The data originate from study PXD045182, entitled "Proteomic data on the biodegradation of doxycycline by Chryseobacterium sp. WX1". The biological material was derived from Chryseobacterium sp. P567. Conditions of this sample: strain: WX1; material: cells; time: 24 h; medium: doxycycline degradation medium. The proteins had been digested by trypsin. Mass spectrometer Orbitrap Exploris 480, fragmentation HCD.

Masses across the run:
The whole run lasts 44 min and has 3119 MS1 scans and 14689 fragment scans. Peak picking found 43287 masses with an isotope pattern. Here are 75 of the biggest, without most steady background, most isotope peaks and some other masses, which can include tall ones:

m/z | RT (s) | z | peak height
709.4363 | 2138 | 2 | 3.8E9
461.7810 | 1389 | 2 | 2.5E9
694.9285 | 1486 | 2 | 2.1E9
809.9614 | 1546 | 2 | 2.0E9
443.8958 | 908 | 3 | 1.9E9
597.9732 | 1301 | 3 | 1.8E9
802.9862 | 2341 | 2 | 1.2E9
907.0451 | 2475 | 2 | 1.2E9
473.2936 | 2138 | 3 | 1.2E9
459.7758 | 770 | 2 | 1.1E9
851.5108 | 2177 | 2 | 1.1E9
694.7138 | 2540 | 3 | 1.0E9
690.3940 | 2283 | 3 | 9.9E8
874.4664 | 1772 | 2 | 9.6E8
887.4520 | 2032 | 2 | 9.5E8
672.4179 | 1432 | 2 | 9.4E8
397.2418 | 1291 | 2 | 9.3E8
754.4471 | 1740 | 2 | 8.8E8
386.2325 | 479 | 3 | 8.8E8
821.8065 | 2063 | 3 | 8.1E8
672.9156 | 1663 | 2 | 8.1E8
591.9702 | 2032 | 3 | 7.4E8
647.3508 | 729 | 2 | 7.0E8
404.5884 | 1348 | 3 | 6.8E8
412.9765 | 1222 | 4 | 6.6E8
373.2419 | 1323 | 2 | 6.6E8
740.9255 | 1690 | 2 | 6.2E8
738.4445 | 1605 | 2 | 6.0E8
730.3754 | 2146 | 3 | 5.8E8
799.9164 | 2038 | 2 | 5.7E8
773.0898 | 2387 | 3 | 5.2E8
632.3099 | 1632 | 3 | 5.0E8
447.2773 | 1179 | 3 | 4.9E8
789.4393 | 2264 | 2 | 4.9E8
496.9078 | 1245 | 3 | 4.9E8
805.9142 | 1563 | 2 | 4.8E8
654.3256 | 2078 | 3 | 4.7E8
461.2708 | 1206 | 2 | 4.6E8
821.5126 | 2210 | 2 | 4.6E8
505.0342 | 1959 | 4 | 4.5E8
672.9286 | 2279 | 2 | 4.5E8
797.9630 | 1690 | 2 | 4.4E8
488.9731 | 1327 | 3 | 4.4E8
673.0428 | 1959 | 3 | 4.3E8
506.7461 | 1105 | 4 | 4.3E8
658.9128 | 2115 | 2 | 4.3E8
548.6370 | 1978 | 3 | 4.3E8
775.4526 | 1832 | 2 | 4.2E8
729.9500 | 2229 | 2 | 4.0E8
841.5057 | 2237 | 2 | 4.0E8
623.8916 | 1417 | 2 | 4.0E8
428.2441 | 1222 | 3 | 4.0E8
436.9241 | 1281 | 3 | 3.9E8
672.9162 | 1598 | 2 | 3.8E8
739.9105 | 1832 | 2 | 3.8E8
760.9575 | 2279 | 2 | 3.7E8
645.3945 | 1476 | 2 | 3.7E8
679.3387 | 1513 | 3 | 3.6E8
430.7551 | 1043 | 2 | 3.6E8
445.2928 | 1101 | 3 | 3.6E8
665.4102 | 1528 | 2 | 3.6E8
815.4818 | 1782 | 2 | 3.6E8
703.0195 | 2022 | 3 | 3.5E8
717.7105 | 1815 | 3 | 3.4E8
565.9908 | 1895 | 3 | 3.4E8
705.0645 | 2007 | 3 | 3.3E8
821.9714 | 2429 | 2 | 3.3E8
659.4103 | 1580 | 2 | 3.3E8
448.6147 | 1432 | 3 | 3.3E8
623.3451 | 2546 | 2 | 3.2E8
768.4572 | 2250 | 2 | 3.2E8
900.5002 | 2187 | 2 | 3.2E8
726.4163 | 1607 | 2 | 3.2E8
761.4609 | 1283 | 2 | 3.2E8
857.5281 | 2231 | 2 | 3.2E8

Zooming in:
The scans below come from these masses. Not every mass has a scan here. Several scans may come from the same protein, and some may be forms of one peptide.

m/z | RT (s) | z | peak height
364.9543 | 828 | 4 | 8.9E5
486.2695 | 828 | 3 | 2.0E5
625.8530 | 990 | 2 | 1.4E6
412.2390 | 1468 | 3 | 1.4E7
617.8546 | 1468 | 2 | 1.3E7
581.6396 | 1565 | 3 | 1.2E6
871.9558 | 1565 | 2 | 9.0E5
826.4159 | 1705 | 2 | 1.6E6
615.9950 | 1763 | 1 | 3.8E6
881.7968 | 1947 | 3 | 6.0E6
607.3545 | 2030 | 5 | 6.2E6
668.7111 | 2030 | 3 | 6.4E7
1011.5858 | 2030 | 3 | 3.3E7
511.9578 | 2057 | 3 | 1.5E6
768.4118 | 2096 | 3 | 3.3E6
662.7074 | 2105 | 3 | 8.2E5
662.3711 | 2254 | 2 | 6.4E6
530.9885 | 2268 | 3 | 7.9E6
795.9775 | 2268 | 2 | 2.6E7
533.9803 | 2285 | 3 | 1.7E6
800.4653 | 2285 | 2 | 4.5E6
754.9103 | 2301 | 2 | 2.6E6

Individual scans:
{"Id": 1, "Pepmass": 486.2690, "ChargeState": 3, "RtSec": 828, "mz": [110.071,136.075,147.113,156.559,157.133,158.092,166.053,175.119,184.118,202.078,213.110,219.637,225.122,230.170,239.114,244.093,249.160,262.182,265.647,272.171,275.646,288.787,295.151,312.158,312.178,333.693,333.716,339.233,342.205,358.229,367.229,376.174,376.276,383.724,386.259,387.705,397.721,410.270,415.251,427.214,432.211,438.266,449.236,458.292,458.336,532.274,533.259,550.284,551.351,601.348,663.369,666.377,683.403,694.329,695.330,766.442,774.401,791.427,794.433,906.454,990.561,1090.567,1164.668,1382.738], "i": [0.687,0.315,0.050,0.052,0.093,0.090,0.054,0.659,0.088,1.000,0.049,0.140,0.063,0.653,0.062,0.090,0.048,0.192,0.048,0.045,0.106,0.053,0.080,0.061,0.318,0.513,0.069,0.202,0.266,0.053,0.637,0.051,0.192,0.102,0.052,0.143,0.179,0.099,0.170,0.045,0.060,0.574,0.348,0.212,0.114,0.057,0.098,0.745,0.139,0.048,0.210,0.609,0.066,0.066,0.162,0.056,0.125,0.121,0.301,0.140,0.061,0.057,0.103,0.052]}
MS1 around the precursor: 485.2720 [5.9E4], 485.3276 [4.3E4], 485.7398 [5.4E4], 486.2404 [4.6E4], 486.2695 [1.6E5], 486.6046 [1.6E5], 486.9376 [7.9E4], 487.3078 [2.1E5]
Assigned peaks: {"175.12": "y1 +R", "312.18": "y2 +H", "449.24": "y3 +H", "225.12": "y3++", "550.28": "y4 +T", "275.65": "y4++", "663.37": "y5 +I", "791.43": "y6 +Q", "906.45": "y7 +N(+0.98)", "1090.57": "y9 +AL", "367.23": "b1 +(+229.16)-H", "184.12": "b1++", "438.27": "b2 +A", "219.64": "b2++", "551.35": "b3 +L", "666.38": "b4 +N(+0.98)", "333.69": "b4++", "794.43": "b5 +Q", "397.72": "b5++", "158.09": "y1-NH3", "295.15": "y2-NH3", "432.21": "y3-NH3", "532.27": "y4-H2O", "533.26": "y4-NH3", "774.40": "y6-NH3", "387.71": "y6-NH3++", "990.56": "b7-H2O", "339.23": "a1", "410.27": "a2", "766.44": "a5", "239.11": "TH internal", "244.09": "N(+0.98)Q internal", "376.17": "THH internal", "110.07": "immonium H", "230.17": "intact tag"}
Peptide call: (+229.16)-HALN(+0.98)QITHHR [99%]
From: Damage-inducible protein DinB (EG352_14740, A0AAD1DW87, Chryseobacterium indologenes)

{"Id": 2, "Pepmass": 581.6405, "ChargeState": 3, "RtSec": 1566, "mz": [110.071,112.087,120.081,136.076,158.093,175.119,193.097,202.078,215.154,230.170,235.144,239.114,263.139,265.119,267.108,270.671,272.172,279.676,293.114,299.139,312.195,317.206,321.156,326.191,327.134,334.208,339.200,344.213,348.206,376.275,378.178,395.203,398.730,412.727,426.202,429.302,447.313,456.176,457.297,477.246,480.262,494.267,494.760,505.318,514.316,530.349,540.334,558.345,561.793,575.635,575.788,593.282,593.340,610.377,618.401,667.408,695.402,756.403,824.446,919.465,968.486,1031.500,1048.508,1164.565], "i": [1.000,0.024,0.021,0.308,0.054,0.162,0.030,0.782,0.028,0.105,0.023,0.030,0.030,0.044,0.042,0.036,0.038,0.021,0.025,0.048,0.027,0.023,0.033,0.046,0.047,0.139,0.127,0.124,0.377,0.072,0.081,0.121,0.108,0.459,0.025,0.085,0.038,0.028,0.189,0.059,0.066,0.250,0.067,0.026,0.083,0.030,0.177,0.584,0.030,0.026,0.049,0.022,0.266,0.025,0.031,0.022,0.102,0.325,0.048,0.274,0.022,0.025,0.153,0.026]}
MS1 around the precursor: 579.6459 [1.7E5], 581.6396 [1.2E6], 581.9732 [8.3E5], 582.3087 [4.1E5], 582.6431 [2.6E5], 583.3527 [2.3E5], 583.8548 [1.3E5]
Assigned peaks: {"175.12": "y1 +R", "395.20": "y3 +GY", "494.27": "y4 +V", "593.34": "y5 +V", "756.40": "y6 +Y", "919.47": "y7 +Y", "1048.51": "y8 +E", "593.28": "y9++ +H", "344.21": "b1 +(+229.16)-N", "457.30": "b2 +I", "558.35": "b3 +T", "695.40": "b4 +H", "348.21": "b4++", "824.45": "b5 +E", "412.73": "b5++", "575.79": "b7++ +YY", "158.09": "y1-NH3", "321.16": "y2-NH3", "378.18": "y3-NH3", "477.25": "y4-NH3", "540.33": "b3-H2O", "339.20": "b4-H2O++", "429.30": "a2", "530.35": "a3", "667.41": "a4", "575.64": "parent-H2O+++", "235.14": "YV-CO internal", "239.11": "TH internal", "263.14": "YV internal", "265.12": "EY-CO internal", "267.11": "HE internal", "293.11": "EY internal", "299.14": "YY-CO internal", "327.13": "YY internal", "426.20": "YYV internal", "456.18": "EYY internal", "110.07": "immonium H", "112.09": "immonium R-NH3", "136.08": "immonium Y", "230.17": "intact tag"}
Peptide call: (+229.16)-NITHEYYVVGYR [99%]
From: DEAD/DEAH box helicase (EU348_16960, A0A411DR08, Chryseobacterium indologenes)

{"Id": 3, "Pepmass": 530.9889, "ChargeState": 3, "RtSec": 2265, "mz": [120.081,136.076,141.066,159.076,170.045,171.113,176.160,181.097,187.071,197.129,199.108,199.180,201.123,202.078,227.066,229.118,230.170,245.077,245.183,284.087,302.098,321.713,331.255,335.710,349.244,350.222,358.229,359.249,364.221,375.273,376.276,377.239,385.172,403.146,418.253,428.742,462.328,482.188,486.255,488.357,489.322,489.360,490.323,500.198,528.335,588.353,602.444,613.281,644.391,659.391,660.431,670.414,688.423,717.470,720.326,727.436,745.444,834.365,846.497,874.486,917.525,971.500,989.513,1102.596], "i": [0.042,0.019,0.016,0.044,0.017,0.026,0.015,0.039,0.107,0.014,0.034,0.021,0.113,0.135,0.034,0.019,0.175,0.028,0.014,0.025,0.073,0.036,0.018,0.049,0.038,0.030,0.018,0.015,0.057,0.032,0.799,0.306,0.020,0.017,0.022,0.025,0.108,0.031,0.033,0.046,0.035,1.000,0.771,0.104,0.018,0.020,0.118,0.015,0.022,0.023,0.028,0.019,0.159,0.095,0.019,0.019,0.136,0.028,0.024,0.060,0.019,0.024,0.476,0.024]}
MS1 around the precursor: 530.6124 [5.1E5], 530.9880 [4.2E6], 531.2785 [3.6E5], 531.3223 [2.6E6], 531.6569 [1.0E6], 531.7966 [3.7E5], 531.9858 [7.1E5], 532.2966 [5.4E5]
Assigned peaks: {"376.28": "y1 +K(+229.16)", "489.36": "y2 +I", "245.18": "y2++", "602.44": "y3 +I", "717.47": "y4 +D", "377.24": "b1 +(+229.16)-F", "490.32": "b2 +I", "688.42": "b4 +PT", "745.44": "b5 +G", "874.49": "b6 +E", "989.51": "b7 +D", "1102.60": "b8 +I", "359.25": "y1-NH3", "670.41": "b4-H2O", "727.44": "b5-H2O", "971.50": "b7-H2O", "349.24": "a1", "462.33": "a2", "660.43": "a4", "846.50": "a6", "141.07": "TG-H2O internal", "159.08": "TG internal", "171.11": "PT-CO internal", "181.10": "PT-H2O internal", "187.07": "GE internal", "199.11": "PT internal", "201.12": "DI-CO internal", "227.07": "ED-H2O internal", "229.12": "DI internal", "245.08": "ED internal", "284.09": "GED-H2O internal", "302.10": "GED internal", "385.17": "PTGE internal", "403.15": "TGED internal", "500.20": "PTGED internal", "613.28": "PTGEDI internal", "120.08": "immonium F", "230.17": "intact tag"}
Peptide call: (+229.16)-FIPTGEDIIK(+229.16) [99%]
From: a variant or close relative of DEAD/DEAH box helicase (EU348_16960, A0A411DR08, Chryseobacterium indologenes)

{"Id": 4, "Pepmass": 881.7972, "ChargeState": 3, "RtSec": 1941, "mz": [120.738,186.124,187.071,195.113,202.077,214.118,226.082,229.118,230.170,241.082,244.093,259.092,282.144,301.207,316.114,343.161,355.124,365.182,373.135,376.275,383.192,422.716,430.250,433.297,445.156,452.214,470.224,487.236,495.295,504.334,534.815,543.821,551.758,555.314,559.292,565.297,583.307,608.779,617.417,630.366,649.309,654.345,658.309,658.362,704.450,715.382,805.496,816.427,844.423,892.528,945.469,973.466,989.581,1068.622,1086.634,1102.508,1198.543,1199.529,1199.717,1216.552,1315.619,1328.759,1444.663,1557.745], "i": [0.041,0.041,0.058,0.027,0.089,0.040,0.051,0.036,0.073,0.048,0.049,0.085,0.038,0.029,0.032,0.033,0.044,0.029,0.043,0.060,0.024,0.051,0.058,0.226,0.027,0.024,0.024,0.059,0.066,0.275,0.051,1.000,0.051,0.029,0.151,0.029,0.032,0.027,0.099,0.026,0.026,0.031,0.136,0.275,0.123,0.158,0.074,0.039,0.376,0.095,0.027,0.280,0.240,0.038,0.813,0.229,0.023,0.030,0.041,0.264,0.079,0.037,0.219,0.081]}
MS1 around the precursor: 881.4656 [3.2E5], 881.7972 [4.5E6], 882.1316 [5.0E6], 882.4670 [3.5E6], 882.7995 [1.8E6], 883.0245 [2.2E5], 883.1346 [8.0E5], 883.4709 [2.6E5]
Assigned peaks: {"376.28": "y1 +K(+229.16)", "433.30": "y2 +G", "504.33": "y3 +A", "617.42": "y4 +L", "704.45": "y5 +S", "805.50": "y6 +T", "892.53": "y7 +S", "989.58": "y8 +P", "495.30": "y8++", "1086.63": "y9 +P", "543.82": "y9++", "1199.72": "y10 +L", "1328.76": "y11 +E", "301.21": "b1 +(+229.16)-A", "430.25": "b2 +E", "559.29": "b3 +E", "658.36": "b4 +V", "715.38": "b5 +G", "844.42": "b6 +E", "973.47": "b7 +E", "1102.51": "b8 +E", "1216.55": "b9 +N", "1315.62": "b10 +V", "1444.66": "b11 +E", "1557.75": "b12 +L", "1068.62": "y9-H2O", "534.82": "y9-H2O++", "1198.54": "b9-H2O", "1199.53": "b9-NH3", "630.37": "a4", "816.43": "a6", "945.47": "a7", "186.12": "NV-CO internal", "187.07": "GE internal", "195.11": "PP internal", "214.12": "NV internal", "226.08": "EN-H2O internal", "229.12": "EV internal", "241.08": "EE-H2O internal", "244.09": "EN internal", "259.09": "EE internal", "282.14": "PPS internal", "316.11": "GEE internal", "343.16": "ENV internal", "355.12": "EEN-H2O internal", "373.14": "EEN internal", "383.19": "PPST internal", "445.16": "GEEE internal", "470.22": "PPSTS internal", "583.31": "PPSTSL internal", "230.17": "intact tag"}
Peptide call: (+229.16)-AEEVGEEENVELPPSTSLAGK(+229.16) [99%]
From: Type VI secretion system contractile sheath protein TssC (AOB46_20800, A0A0N0IU16, Chryseobacterium indologenes)

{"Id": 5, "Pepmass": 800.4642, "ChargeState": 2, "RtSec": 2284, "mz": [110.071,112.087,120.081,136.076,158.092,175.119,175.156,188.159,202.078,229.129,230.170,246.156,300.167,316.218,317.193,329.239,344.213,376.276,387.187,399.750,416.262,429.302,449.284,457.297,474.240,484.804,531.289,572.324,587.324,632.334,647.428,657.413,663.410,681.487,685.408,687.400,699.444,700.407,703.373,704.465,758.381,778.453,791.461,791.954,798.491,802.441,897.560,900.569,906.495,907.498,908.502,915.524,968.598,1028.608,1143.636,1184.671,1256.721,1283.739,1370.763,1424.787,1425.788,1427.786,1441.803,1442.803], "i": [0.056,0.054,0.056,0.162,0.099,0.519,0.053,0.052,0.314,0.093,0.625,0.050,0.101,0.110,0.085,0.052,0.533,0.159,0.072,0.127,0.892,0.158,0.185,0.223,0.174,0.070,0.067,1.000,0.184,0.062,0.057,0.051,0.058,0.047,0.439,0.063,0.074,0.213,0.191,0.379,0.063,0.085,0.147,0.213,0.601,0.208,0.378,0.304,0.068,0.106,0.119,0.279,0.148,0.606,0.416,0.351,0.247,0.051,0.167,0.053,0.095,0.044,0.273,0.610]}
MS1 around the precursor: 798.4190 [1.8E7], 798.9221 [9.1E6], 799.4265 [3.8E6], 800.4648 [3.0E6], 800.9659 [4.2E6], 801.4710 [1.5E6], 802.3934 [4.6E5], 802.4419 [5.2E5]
Assigned peaks: {"175.12": "y1 +R", "246.16": "y2 +A", "317.19": "y3 +A", "416.26": "y4 +V", "531.29": "y5 +D", "632.33": "y6 +T", "703.37": "y7 +A", "802.44": "y8 +V", "915.52": "y9 +L", "1028.61": "y10 +I", "1143.64": "y11 +D", "1256.72": "y12 +I", "344.21": "b1 +(+229.16)-N", "457.30": "b2 +I", "572.32": "b3 +D", "685.41": "b4 +I", "798.49": "b5 +L", "897.56": "b6 +V", "968.60": "b7 +A", "1184.67": "b9 +TD", "1283.74": "b10 +V", "158.09": "y1-NH3", "229.13": "y2-NH3", "300.17": "y3-NH3", "316.22": "a1", "429.30": "a2", "657.41": "a4", "791.46": "parent-H2O++", "791.95": "parent-NH3++", "387.19": "VATD internal", "112.09": "immonium R-NH3", "230.17": "intact tag"}
Peptide call: (+229.16)-NIDILVATDVAAR [99%]
From: DEAD/DEAH box helicase (EU348_16960, A0A411DR08, Chryseobacterium indologenes)

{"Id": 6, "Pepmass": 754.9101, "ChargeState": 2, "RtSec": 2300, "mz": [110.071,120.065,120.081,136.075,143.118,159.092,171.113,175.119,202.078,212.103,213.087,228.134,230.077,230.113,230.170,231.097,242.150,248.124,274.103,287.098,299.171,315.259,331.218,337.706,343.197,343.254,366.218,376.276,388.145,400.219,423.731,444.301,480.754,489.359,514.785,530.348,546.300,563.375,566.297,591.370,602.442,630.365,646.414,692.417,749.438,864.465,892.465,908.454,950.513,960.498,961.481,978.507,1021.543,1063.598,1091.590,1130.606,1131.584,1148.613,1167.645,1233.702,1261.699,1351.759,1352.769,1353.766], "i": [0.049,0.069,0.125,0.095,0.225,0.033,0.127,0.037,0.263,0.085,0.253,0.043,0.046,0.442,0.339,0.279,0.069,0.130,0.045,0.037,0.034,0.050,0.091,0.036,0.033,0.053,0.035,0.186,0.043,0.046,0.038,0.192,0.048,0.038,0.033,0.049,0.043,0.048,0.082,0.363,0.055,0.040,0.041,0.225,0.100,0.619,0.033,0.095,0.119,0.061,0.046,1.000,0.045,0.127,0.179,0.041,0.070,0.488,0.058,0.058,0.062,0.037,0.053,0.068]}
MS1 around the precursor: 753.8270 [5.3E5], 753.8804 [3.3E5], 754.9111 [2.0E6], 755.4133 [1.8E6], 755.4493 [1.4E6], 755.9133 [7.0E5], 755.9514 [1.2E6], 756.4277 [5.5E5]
Assigned peaks: {"120.07": "y1 +T", "248.12": "y2 +Q", "331.22": "b1 +(+229.16)-T", "444.30": "b2 +L", "591.37": "b3 +F", "692.42": "b4 +T", "749.44": "b5 +G", "864.47": "b6 +D", "978.51": "b7 +N", "1091.59": "b8 +I", "1148.61": "b9 +G", "1261.70": "b10 +L", "230.11": "y2-H2O", "231.10": "y2-NH3", "343.20": "y3-H2O", "400.22": "y4-H2O", "960.50": "b7-H2O", "961.48": "b7-NH3", "1130.61": "b9-H2O", "1131.58": "b9-NH3", "563.38": "a3", "950.51": "a7", "1063.60": "a8", "1233.70": "a10", "143.12": "IG-CO internal", "171.11": "IG internal", "228.13": "NI internal", "230.08": "DN internal", "242.15": "LQ internal", "274.10": "TGD internal", "287.10": "GDN internal", "299.17": "GLQ internal", "388.15": "TGDN internal", "120.08": "immonium F", "230.17": "intact tag"}
Peptide call: (+229.16)-TLFTGDNIGLQT [99%]
From: Type VI secretion system contractile sheath protein TssC (AOB46_20800, A0A0N0IU16, Chryseobacterium indologenes)

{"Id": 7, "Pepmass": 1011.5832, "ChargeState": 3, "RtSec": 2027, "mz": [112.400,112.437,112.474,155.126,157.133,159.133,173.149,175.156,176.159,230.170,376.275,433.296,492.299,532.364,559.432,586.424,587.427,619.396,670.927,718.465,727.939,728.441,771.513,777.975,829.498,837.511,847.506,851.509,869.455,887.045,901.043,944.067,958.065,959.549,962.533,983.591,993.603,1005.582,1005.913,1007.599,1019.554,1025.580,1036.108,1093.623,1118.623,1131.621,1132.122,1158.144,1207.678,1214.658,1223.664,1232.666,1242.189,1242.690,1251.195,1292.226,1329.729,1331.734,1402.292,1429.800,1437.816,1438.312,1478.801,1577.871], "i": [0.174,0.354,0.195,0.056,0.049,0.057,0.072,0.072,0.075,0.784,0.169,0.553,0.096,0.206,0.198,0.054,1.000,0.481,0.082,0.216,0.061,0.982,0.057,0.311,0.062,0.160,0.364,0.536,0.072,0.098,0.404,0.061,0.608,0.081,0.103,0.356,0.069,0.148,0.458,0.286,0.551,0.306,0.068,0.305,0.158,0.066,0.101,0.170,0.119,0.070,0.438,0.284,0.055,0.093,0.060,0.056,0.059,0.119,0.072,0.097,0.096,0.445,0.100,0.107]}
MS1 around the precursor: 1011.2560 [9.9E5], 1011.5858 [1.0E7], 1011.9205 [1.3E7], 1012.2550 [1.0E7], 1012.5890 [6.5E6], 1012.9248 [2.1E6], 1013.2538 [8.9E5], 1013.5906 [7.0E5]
Assigned peaks: {"376.28": "y1 +K(+229.16)", "433.30": "y2 +G", "532.36": "y3 +V", "619.40": "y4 +S", "718.47": "y5 +V", "847.51": "y6 +E", "962.53": "y7 +D", "1019.55": "y8 +G", "1118.62": "y9 +V", "1232.67": "y10 +N", "1331.73": "y11 +V", "1478.80": "y12 +F", "1577.87": "y13 +V", "1025.58": "y15++ +K(+229.16)D", "1131.62": "y17++ +PD", "1223.66": "y19++ +PS", "587.43": "b1 +(+229.16)-K(+229.16)", "771.51": "b3 +PS", "983.59": "b5 +PD", "492.30": "b5++", "670.93": "b6++ +K(+229.16)", "728.44": "b7++ +D", "777.98": "b8++ +V", "851.51": "b9++ +F", "901.04": "b10++ +V", "958.07": "b11++ +N", "1007.60": "b12++ +V", "1036.11": "b13++ +G", "1093.62": "b14++ +D", "1158.14": "b15++ +E", "1207.68": "b16++ +V", "1251.20": "b17++ +S", "829.50": "y6-H2O", "1214.66": "y10-H2O", "1242.19": "b17-H2O++", "1242.69": "b17-NH3++", "1292.23": "b18-NH3++", "559.43": "a1", "1005.58": "parent-H2O+++", "1005.91": "parent-NH3+++", "869.46": "PSPDK(+229.16)D internal", "230.17": "intact tag", "1132.12": "y17++ isotope"}
Peptide call: (+229.16)-K(+229.16)PSPDK(+229.16)DVFVNVGDEVSVGK(+229.16) [99%]
From: Biotin carboxyl carrier protein of acetyl-CoA carboxylase (accB, A0A5R9PQ07, Chryseobacterium indologenes)

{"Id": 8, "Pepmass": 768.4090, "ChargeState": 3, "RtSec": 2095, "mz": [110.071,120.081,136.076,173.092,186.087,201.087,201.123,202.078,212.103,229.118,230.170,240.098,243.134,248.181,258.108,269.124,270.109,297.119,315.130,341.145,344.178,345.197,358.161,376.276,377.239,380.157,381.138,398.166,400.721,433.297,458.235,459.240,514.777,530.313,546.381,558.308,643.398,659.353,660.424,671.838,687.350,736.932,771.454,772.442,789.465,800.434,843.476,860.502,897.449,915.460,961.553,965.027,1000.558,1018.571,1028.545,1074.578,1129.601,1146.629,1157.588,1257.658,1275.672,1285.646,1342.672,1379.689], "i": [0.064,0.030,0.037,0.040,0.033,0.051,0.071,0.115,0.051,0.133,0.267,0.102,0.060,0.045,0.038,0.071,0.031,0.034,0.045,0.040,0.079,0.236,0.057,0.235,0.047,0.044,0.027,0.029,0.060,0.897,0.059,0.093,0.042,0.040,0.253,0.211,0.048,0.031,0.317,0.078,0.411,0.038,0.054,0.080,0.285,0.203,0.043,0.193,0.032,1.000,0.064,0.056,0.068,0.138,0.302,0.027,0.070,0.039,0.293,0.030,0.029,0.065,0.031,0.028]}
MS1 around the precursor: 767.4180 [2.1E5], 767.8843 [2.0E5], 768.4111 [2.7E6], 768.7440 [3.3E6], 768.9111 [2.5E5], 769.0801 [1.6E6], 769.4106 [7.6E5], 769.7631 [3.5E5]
Assigned peaks: {"376.28": "y1 +K(+229.16)", "433.30": "y2 +G", "546.38": "y3 +L", "660.42": "y4 +N", "789.47": "y5 +E", "860.50": "y6 +A", "961.55": "y7 +T", "1018.57": "y8 +G", "1146.63": "y9 +Q", "1275.67": "y10 +E", "345.20": "b1 +(+229.16)-N(+0.98)", "459.24": "b2 +N", "558.31": "b3 +V", "687.35": "b4 +E", "800.43": "b5 +L", "915.46": "b6 +D", "1028.55": "b7 +I", "1157.59": "b8 +E", "1285.65": "b9 +Q", "1342.67": "b10 +G", "643.40": "y4-NH3", "771.45": "y5-H2O", "772.44": "y5-NH3", "843.48": "y6-NH3", "1000.56": "y8-H2O", "1129.60": "y9-NH3", "1257.66": "y10-H2O", "897.45": "b6-H2O", "530.31": "a3", "659.35": "a4", "173.09": "TA internal", "186.09": "QG internal", "201.09": "AE internal", "201.12": "VE-CO internal", "229.12": "VE internal", "240.10": "EQ-H2O internal", "243.13": "EL internal", "258.11": "EQ internal", "297.12": "EQG-H2O internal", "315.13": "EQG internal", "358.16": "ELD internal", "230.17": "intact tag"}
Peptide call: (+229.16)-N(+0.98)NVELDIEQGTAENLGK(+229.16) [95%]
From: Ribosomal protein L11 methyltransferase (prmA, A0A411DR38, Chryseobacterium indologenes)

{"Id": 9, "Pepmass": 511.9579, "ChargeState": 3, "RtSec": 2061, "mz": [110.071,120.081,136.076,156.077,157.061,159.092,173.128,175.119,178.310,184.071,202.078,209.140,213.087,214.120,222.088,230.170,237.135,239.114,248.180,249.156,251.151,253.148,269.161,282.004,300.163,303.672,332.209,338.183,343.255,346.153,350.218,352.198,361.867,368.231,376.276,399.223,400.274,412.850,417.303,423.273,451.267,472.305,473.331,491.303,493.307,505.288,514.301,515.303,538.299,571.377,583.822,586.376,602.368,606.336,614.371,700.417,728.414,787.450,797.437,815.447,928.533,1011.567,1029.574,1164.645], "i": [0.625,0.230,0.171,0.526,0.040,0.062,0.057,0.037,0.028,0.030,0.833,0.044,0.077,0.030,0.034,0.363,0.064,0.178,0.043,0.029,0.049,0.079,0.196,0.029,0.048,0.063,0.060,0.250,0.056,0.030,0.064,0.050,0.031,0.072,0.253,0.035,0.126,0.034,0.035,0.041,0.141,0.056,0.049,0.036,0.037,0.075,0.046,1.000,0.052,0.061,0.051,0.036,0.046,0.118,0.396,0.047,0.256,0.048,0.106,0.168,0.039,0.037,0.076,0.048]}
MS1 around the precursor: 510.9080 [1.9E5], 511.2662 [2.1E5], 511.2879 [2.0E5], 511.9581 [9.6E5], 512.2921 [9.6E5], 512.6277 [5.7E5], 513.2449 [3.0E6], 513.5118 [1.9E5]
Assigned peaks: {"156.08": "y1 +H", "269.16": "y2 +I", "368.23": "y3 +V", "505.29": "y4 +H", "253.15": "y4++", "606.34": "y5 +T", "303.67": "y5++", "400.27": "b2 +(+229.16)-GL", "515.30": "b3 +D", "614.37": "b4 +V", "728.41": "b5 +N", "815.45": "b6 +S", "928.53": "b7 +L", "1029.57": "b8 +T", "583.82": "b9++ +H", "251.15": "y2-H2O", "350.22": "y3-H2O", "797.44": "b6-H2O", "1011.57": "b8-H2O", "586.38": "a4", "700.42": "a5", "787.45": "a6", "209.14": "HV-CO internal", "214.12": "VN internal", "237.14": "HV internal", "239.11": "TH internal", "338.18": "THV internal", "352.20": "LTH internal", "451.27": "LTHV internal", "110.07": "immonium H", "230.17": "intact tag"}
Peptide call: (+229.16)-GLDVNSLTHVIH [99%]
From: DEAD/DEAH box helicase (EU348_16960, A0A411DR08, Chryseobacterium indologenes)

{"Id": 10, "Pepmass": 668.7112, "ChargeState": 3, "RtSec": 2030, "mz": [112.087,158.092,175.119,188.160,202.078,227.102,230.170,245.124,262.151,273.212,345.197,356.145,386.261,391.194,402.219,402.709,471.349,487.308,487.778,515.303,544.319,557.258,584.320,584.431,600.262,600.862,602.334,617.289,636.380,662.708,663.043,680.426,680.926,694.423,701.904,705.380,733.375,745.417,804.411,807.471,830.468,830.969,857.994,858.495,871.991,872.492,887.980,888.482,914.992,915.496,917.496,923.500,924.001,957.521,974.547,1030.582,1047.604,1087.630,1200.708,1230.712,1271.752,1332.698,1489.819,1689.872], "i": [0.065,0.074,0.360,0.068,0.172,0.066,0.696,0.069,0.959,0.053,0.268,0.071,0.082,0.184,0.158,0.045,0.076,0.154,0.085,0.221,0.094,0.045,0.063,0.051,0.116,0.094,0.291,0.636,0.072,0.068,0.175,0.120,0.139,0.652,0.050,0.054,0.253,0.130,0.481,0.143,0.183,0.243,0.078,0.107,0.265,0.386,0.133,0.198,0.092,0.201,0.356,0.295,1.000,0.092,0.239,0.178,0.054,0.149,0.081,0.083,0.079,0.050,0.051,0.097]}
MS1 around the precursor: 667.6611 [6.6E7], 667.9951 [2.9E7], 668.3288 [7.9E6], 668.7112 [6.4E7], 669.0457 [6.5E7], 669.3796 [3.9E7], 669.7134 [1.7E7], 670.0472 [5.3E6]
Assigned peaks: {"175.12": "y1 +R", "262.15": "y2 +S", "391.19": "y3 +E", "617.29": "y5 +PE", "974.55": "y6 +K(+229.16)", "487.78": "y6++", "1087.63": "y7 +I", "544.32": "y7++", "1200.71": "y8 +L", "600.86": "y8++", "1271.75": "y9 +A", "636.38": "y9++", "701.90": "y10++ +M", "1489.82": "y11 +S", "745.42": "y11++", "830.47": "y13++ +GI", "345.20": "b1 +(+229.16)-D", "402.22": "b2 +G", "515.30": "b3 +I", "602.33": "b4 +S", "733.38": "b5 +M", "804.41": "b6 +A", "917.50": "b7 +L", "1030.58": "b8 +I", "694.42": "b9++ +K(+229.16)", "807.47": "b11++ +PE", "871.99": "b12++ +E", "158.09": "y1-NH3", "245.12": "y2-NH3", "600.26": "y5-NH3", "957.52": "y6-NH3", "584.32": "b4-H2O", "487.31": "a3", "705.38": "a5", "662.71": "parent-H2O+++", "663.04": "parent-NH3+++", "227.10": "PE internal", "356.15": "PEE internal", "471.35": "IK(+229.16) internal", "584.43": "LIK(+229.16) internal", "112.09": "immonium R-NH3", "230.17": "intact tag", "830.97": "y13++ isotope", "872.49": "b12++ isotope"}
Peptide call: (+229.16)-DGISMALIK(+229.16)PEESR [99%]
From: DEAD/DEAH box helicase (EU348_16960, A0A411DR08, Chryseobacterium indologenes)

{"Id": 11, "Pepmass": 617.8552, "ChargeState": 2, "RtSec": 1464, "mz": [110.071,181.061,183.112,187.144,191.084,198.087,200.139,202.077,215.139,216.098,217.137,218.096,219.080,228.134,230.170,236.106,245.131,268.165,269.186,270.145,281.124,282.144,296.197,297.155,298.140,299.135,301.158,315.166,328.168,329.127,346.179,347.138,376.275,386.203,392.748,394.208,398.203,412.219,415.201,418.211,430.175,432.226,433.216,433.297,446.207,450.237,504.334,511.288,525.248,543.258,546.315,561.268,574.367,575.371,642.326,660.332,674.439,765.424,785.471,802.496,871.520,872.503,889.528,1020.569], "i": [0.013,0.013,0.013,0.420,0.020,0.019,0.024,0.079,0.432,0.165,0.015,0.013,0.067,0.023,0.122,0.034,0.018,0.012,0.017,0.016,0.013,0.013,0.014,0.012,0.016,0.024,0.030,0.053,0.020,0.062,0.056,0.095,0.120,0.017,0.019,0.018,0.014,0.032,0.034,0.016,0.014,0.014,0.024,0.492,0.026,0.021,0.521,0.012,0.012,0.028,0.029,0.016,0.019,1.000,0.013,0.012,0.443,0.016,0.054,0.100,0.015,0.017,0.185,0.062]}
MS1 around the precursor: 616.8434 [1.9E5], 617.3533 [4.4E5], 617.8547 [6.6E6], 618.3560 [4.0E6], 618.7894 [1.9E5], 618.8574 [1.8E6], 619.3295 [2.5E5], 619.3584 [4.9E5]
Assigned peaks: {"376.28": "y1 +K(+229.16)", "433.30": "y2 +G", "504.33": "y3 +A", "575.37": "y4 +A", "674.44": "y5 +V", "802.50": "y6 +Q", "889.53": "y7 +S", "1020.57": "y8 +M", "215.14": "b2 +TL", "346.18": "b3 +M", "561.27": "b5 +SQ", "660.33": "b6 +V", "785.47": "y6-NH3", "871.52": "y7-H2O", "872.50": "y7-NH3", "328.17": "b3-H2O", "415.20": "b4-H2O", "543.26": "b5-H2O", "642.33": "b6-H2O", "187.14": "a2", "191.08": "MS-CO internal", "198.09": "SQ-H2O internal", "200.14": "QV-CO internal", "216.10": "SQ internal", "217.14": "LM-CO internal", "219.08": "MS internal", "228.13": "QV internal", "245.13": "LM internal", "297.16": "SQV-H2O internal", "315.17": "SQV internal", "329.13": "MSQ-H2O internal", "347.14": "MSQ internal", "386.20": "SQVA internal", "446.21": "MSQV internal", "230.17": "intact tag"}
Peptide call: TLMSQVAAGK(+229.16) [99%]
From: Type VI secretion system contractile sheath protein TssC (AOB46_20800, A0A0N0IU16, Chryseobacterium indologenes)

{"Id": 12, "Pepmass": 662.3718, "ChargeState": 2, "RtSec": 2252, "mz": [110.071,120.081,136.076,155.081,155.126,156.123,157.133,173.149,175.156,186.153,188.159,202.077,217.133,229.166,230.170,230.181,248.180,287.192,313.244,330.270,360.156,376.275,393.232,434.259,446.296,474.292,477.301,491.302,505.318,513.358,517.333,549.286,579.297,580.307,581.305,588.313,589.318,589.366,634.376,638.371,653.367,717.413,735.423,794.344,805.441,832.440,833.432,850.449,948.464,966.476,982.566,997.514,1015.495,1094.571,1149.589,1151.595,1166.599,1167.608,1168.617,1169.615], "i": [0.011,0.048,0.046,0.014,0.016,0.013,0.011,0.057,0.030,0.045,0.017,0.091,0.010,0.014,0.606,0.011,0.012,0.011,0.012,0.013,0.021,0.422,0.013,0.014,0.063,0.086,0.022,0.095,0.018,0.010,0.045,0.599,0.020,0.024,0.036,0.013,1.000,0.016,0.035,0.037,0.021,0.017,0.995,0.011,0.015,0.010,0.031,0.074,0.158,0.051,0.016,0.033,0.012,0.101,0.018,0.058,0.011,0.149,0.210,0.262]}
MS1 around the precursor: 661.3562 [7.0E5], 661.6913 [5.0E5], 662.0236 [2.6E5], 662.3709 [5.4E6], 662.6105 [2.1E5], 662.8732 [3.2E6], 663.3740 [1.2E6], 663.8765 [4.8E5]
Assigned peaks: {"376.28": "y1 +K(+229.16)", "491.30": "y2 +D", "638.37": "y3 +F", "735.42": "y4 +P", "850.45": "y5 +D", "997.51": "y6 +F", "474.29": "b2 +(+229.16)-PF", "589.32": "b3 +D", "833.43": "b5 +PF", "948.46": "b6 +D", "717.41": "y4-H2O", "832.44": "y5-H2O", "446.30": "a2", "805.44": "a5", "653.37": "parent-H2O++", "360.16": "FDP internal", "120.08": "immonium F", "230.17": "intact tag"}
Peptide call: (+229.16)-PFDPFDK(+229.16) [99%]
From: TonB-dependent receptor (EU348_15540, A0A411DU58, Chryseobacterium indologenes)

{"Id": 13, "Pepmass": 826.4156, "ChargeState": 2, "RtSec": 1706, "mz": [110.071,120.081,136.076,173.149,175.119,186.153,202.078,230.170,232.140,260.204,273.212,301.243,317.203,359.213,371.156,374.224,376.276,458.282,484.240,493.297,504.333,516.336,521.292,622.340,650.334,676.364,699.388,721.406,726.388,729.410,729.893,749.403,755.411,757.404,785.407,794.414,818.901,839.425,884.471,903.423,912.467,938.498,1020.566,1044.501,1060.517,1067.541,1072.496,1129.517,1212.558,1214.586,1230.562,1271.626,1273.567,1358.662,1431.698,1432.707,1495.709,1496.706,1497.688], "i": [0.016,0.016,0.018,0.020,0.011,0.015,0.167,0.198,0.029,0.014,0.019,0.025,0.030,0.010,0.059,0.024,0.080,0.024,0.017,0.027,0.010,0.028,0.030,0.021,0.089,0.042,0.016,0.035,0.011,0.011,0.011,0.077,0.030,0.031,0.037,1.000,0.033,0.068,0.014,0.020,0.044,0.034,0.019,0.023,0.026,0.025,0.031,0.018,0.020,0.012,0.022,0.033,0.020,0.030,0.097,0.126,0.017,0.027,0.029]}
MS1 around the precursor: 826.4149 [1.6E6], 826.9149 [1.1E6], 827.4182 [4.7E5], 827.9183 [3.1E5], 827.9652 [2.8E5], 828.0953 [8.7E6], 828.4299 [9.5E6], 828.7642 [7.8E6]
Assigned peaks: {"376.28": "y1 +K(+229.16)", "903.42": "y5", "317.20": "b1 +(+229.16)-S", "374.22": "b2 +G", "521.29": "b3 +F", "650.33": "b4 +E", "749.40": "b5 +V", "912.47": "b6 +Y", "1072.50": "b7 +C(+57.02)", "1129.52": "b8 +G", "516.34": "y3-CH4SO", "676.36": "y4-CH4SO", "839.43": "y5-CH4SO", "938.50": "y6-CH4SO", "1067.54": "y7-CH4SO", "1271.63": "y9-CH4SO", "1212.56": "b9-CH4SO", "493.30": "a3", "622.34": "a4", "721.41": "a5", "884.47": "a6", "1044.50": "a7", "794.41": "parent-CH4SO++", "120.08": "immonium F", "136.08": "immonium Y", "230.17": "intact tag"}
Peptide call: (+229.16)-SGFEVYC(+57.02)GM(+15.99)K(+229.16) [99%]
From: TonB-dependent receptor (EU348_15540, A0A411DU58, Chryseobacterium indologenes)

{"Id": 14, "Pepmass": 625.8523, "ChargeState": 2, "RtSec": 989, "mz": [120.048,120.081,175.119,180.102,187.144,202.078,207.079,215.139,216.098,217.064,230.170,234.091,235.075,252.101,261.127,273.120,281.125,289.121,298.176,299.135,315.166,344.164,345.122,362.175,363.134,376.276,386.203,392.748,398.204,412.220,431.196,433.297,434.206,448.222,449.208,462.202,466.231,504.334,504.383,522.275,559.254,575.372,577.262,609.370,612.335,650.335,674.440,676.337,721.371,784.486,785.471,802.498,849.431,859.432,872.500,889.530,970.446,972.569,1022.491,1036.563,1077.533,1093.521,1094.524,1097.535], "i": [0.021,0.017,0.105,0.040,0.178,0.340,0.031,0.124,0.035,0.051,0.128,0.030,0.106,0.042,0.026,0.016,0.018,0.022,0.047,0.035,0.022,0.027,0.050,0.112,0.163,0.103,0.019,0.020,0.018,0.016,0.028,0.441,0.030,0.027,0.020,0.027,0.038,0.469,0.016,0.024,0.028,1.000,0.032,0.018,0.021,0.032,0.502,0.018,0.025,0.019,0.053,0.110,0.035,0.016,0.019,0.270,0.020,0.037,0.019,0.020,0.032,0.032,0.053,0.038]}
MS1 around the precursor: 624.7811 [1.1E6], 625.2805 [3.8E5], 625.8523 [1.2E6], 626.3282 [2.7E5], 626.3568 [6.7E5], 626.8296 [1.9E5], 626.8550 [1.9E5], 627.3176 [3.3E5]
Relative to scan 11, this peptide measures about 15.99 Da heavier. The peaks in common include that scan's b2, y1, y2, y3, y4, y5, y6 and y7. Moved by the same mass: that scan's b3 to 362.18, b5 to 577.26, b6 to 676.34, y8 to 1036.56.
Assigned peaks: {"376.28": "y1 +K(+229.16)", "433.30": "y2 +G", "504.33": "y3 +A", "575.37": "y4 +A", "674.44": "y5 +V", "802.50": "y6 +Q", "889.53": "y7 +S", "1036.56": "y8 +M(+15.99)", "215.14": "b2 +TL", "362.18": "b3 +M(+15.99)", "449.21": "b4 +S", "577.26": "b5 +Q", "676.34": "b6 +V", "785.47": "y6-NH3", "872.50": "y7-NH3", "972.57": "y8-CH4SO", "298.18": "b3-CH4SO", "344.16": "b3-H2O", "431.20": "b4-H2O", "559.25": "b5-H2O", "612.34": "b6-CH4SO", "187.14": "a2", "207.08": "M(+15.99)S-CO internal", "216.10": "SQ internal", "217.06": "M(+15.99)S-H2O internal", "235.08": "M(+15.99)S internal", "261.13": "LM(+15.99) internal", "315.17": "SQV internal", "345.12": "M(+15.99)SQ-H2O internal", "363.13": "M(+15.99)SQ internal", "386.20": "SQVA internal", "462.20": "M(+15.99)SQV internal", "230.17": "intact tag"}
Peptide call: TLM(+15.99)SQVAAGK(+229.16) [99%]
From: Type VI secretion system contractile sheath protein TssC (AOB46_20800, A0A0N0IU16, Chryseobacterium indologenes)

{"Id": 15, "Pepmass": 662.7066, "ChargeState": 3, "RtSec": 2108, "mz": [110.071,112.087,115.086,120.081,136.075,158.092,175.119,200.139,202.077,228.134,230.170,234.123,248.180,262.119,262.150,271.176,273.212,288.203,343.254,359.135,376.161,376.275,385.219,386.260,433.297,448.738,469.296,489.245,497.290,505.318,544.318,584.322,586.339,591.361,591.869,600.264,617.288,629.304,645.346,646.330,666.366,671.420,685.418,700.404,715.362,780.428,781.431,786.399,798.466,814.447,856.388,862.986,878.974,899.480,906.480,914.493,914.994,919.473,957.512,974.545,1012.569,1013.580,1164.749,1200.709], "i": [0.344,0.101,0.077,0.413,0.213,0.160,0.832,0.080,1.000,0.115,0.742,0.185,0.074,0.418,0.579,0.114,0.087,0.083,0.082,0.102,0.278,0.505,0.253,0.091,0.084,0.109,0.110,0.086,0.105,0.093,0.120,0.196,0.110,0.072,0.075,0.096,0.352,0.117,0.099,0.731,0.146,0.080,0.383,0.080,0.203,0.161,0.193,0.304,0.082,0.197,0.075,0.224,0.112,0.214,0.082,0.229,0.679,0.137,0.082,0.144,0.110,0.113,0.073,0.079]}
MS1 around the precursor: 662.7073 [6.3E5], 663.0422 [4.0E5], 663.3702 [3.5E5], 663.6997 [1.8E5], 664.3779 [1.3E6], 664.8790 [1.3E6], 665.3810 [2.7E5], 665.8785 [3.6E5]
Compared with scan 10, the neutral mass is about 18.01 Da lighter. Shared peaks include scan 10's y1, y2, y5, y6, y7++ and y8. Moved by the same mass: scan 10's b3 to 497.29, b4 to 584.32, b5 to 715.36, b6 to 786.40, b7 to 899.48.
Assigned peaks: {"175.12": "y1 +R", "262.15": "y2 +S", "617.29": "y5 +PEE", "974.55": "y6 +K(+229.16)", "544.32": "y7++ +I", "1200.71": "y8 +L", "497.29": "b3 +(+229.16)-D(-18.01)GI", "584.32": "b4 +S", "715.36": "b5 +M", "786.40": "b6 +A", "899.48": "b7 +L", "1012.57": "b8 +I", "685.42": "b9++ +K(+229.16)", "798.47": "b11++ +PE", "862.99": "b12++ +E", "158.09": "y1-NH3", "600.26": "y5-NH3", "957.51": "y6-NH3", "469.30": "a3", "112.09": "immonium R-NH3", "230.17": "intact tag", "1013.58": "b8 isotope"}
Peptide call: (+229.16)-D(-18.01)GISMALIK(+229.16)PEESR [80%] or (+229.16)-DGIS(-18.01)MALIK(+229.16)PEESR [5%]
The fragments leave the site open.
From: DEAD/DEAH box helicase (EU348_16960, A0A411DR08, Chryseobacterium indologenes)

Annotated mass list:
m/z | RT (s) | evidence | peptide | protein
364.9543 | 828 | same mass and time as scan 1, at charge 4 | (+229.16)-HALN(+0.98)QITHHR | Damage-inducible protein DinB (A0AAD1DW87)
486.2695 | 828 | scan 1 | (+229.16)-HALN(+0.98)QITHHR | Damage-inducible protein DinB (A0AAD1DW87)
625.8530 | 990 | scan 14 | TLM(+15.99)SQVAAGK(+229.16) | Type VI secretion system contractile sheath protein TssC (A0A0N0IU16)
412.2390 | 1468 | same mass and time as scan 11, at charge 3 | TLMSQVAAGK(+229.16) | Type VI secretion system contractile sheath protein TssC (A0A0N0IU16)
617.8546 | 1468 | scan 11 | TLMSQVAAGK(+229.16) | Type VI secretion system contractile sheath protein TssC (A0A0N0IU16)
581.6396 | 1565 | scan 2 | (+229.16)-NITHEYYVVGYR | DEAD/DEAH box helicase (A0A411DR08)
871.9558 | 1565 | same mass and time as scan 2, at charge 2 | (+229.16)-NITHEYYVVGYR | DEAD/DEAH box helicase (A0A411DR08)
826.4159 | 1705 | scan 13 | (+229.16)-SGFEVYC(+57.02)GM(+15.99)K(+229.16) | TonB-dependent receptor (A0A411DU58)
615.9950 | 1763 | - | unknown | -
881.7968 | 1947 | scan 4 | (+229.16)-AEEVGEEENVELPPSTSLAGK(+229.16) | Type VI secretion system contractile sheath protein TssC (A0A0N0IU16)
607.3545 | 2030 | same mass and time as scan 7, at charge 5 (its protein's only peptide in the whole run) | (+229.16)-K(+229.16)PSPDK(+229.16)DVFVNVGDEVSVGK(+229.16) | accB (rests on one peptide)
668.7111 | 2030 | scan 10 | (+229.16)-DGISMALIK(+229.16)PEESR | DEAD/DEAH box helicase (A0A411DR08)
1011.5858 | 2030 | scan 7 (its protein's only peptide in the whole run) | (+229.16)-K(+229.16)PSPDK(+229.16)DVFVNVGDEVSVGK(+229.16) | accB (rests on one peptide)
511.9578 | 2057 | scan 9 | (+229.16)-GLDVNSLTHVIH | DEAD/DEAH box helicase (A0A411DR08)
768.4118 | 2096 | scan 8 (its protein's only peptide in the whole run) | (+229.16)-N(+0.98)NVELDIEQGTAENLGK(+229.16) | prmA (rests on one peptide)
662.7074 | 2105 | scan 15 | (+229.16)-D(-18.01)GISMALIK(+229.16)PEESR (site uncertain) | DEAD/DEAH box helicase (A0A411DR08)
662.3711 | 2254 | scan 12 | (+229.16)-PFDPFDK(+229.16) | TonB-dependent receptor (A0A411DU58)
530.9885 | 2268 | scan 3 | (+229.16)-FIPTGEDIIK(+229.16) | a variant or close relative of DEAD/DEAH box helicase (A0A411DR08)
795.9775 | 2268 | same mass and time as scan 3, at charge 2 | (+229.16)-FIPTGEDIIK(+229.16) | a variant or close relative of DEAD/DEAH box helicase (A0A411DR08)
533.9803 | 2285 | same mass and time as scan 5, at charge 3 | (+229.16)-NIDILVATDVAAR | DEAD/DEAH box helicase (A0A411DR08)
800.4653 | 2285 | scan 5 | (+229.16)-NIDILVATDVAAR | DEAD/DEAH box helicase (A0A411DR08)
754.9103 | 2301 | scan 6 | (+229.16)-TLFTGDNIGLQT | Type VI secretion system contractile sheath protein TssC (A0A0N0IU16)

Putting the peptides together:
- Scans 2, 3, 5, 9, 10 and 15: 5 peptides of DEAD/DEAH box helicase (EU348_16960, A0A411DR08, Chryseobacterium indologenes) or of its close relatives.
- Scans 4, 6, 11 and 14: 3 peptides of Type VI secretion system contractile sheath protein TssC (AOB46_20800, A0A0N0IU16, Chryseobacterium indologenes). These scans cover residues 258-278, 282-291 and 336-347 of its 454 residues.
- Scans 12 and 13: 2 peptides of TonB-dependent receptor (EU348_15540, A0A411DU58, Chryseobacterium indologenes). These scans cover residues 616-625 and 639-645 of its 682 residues.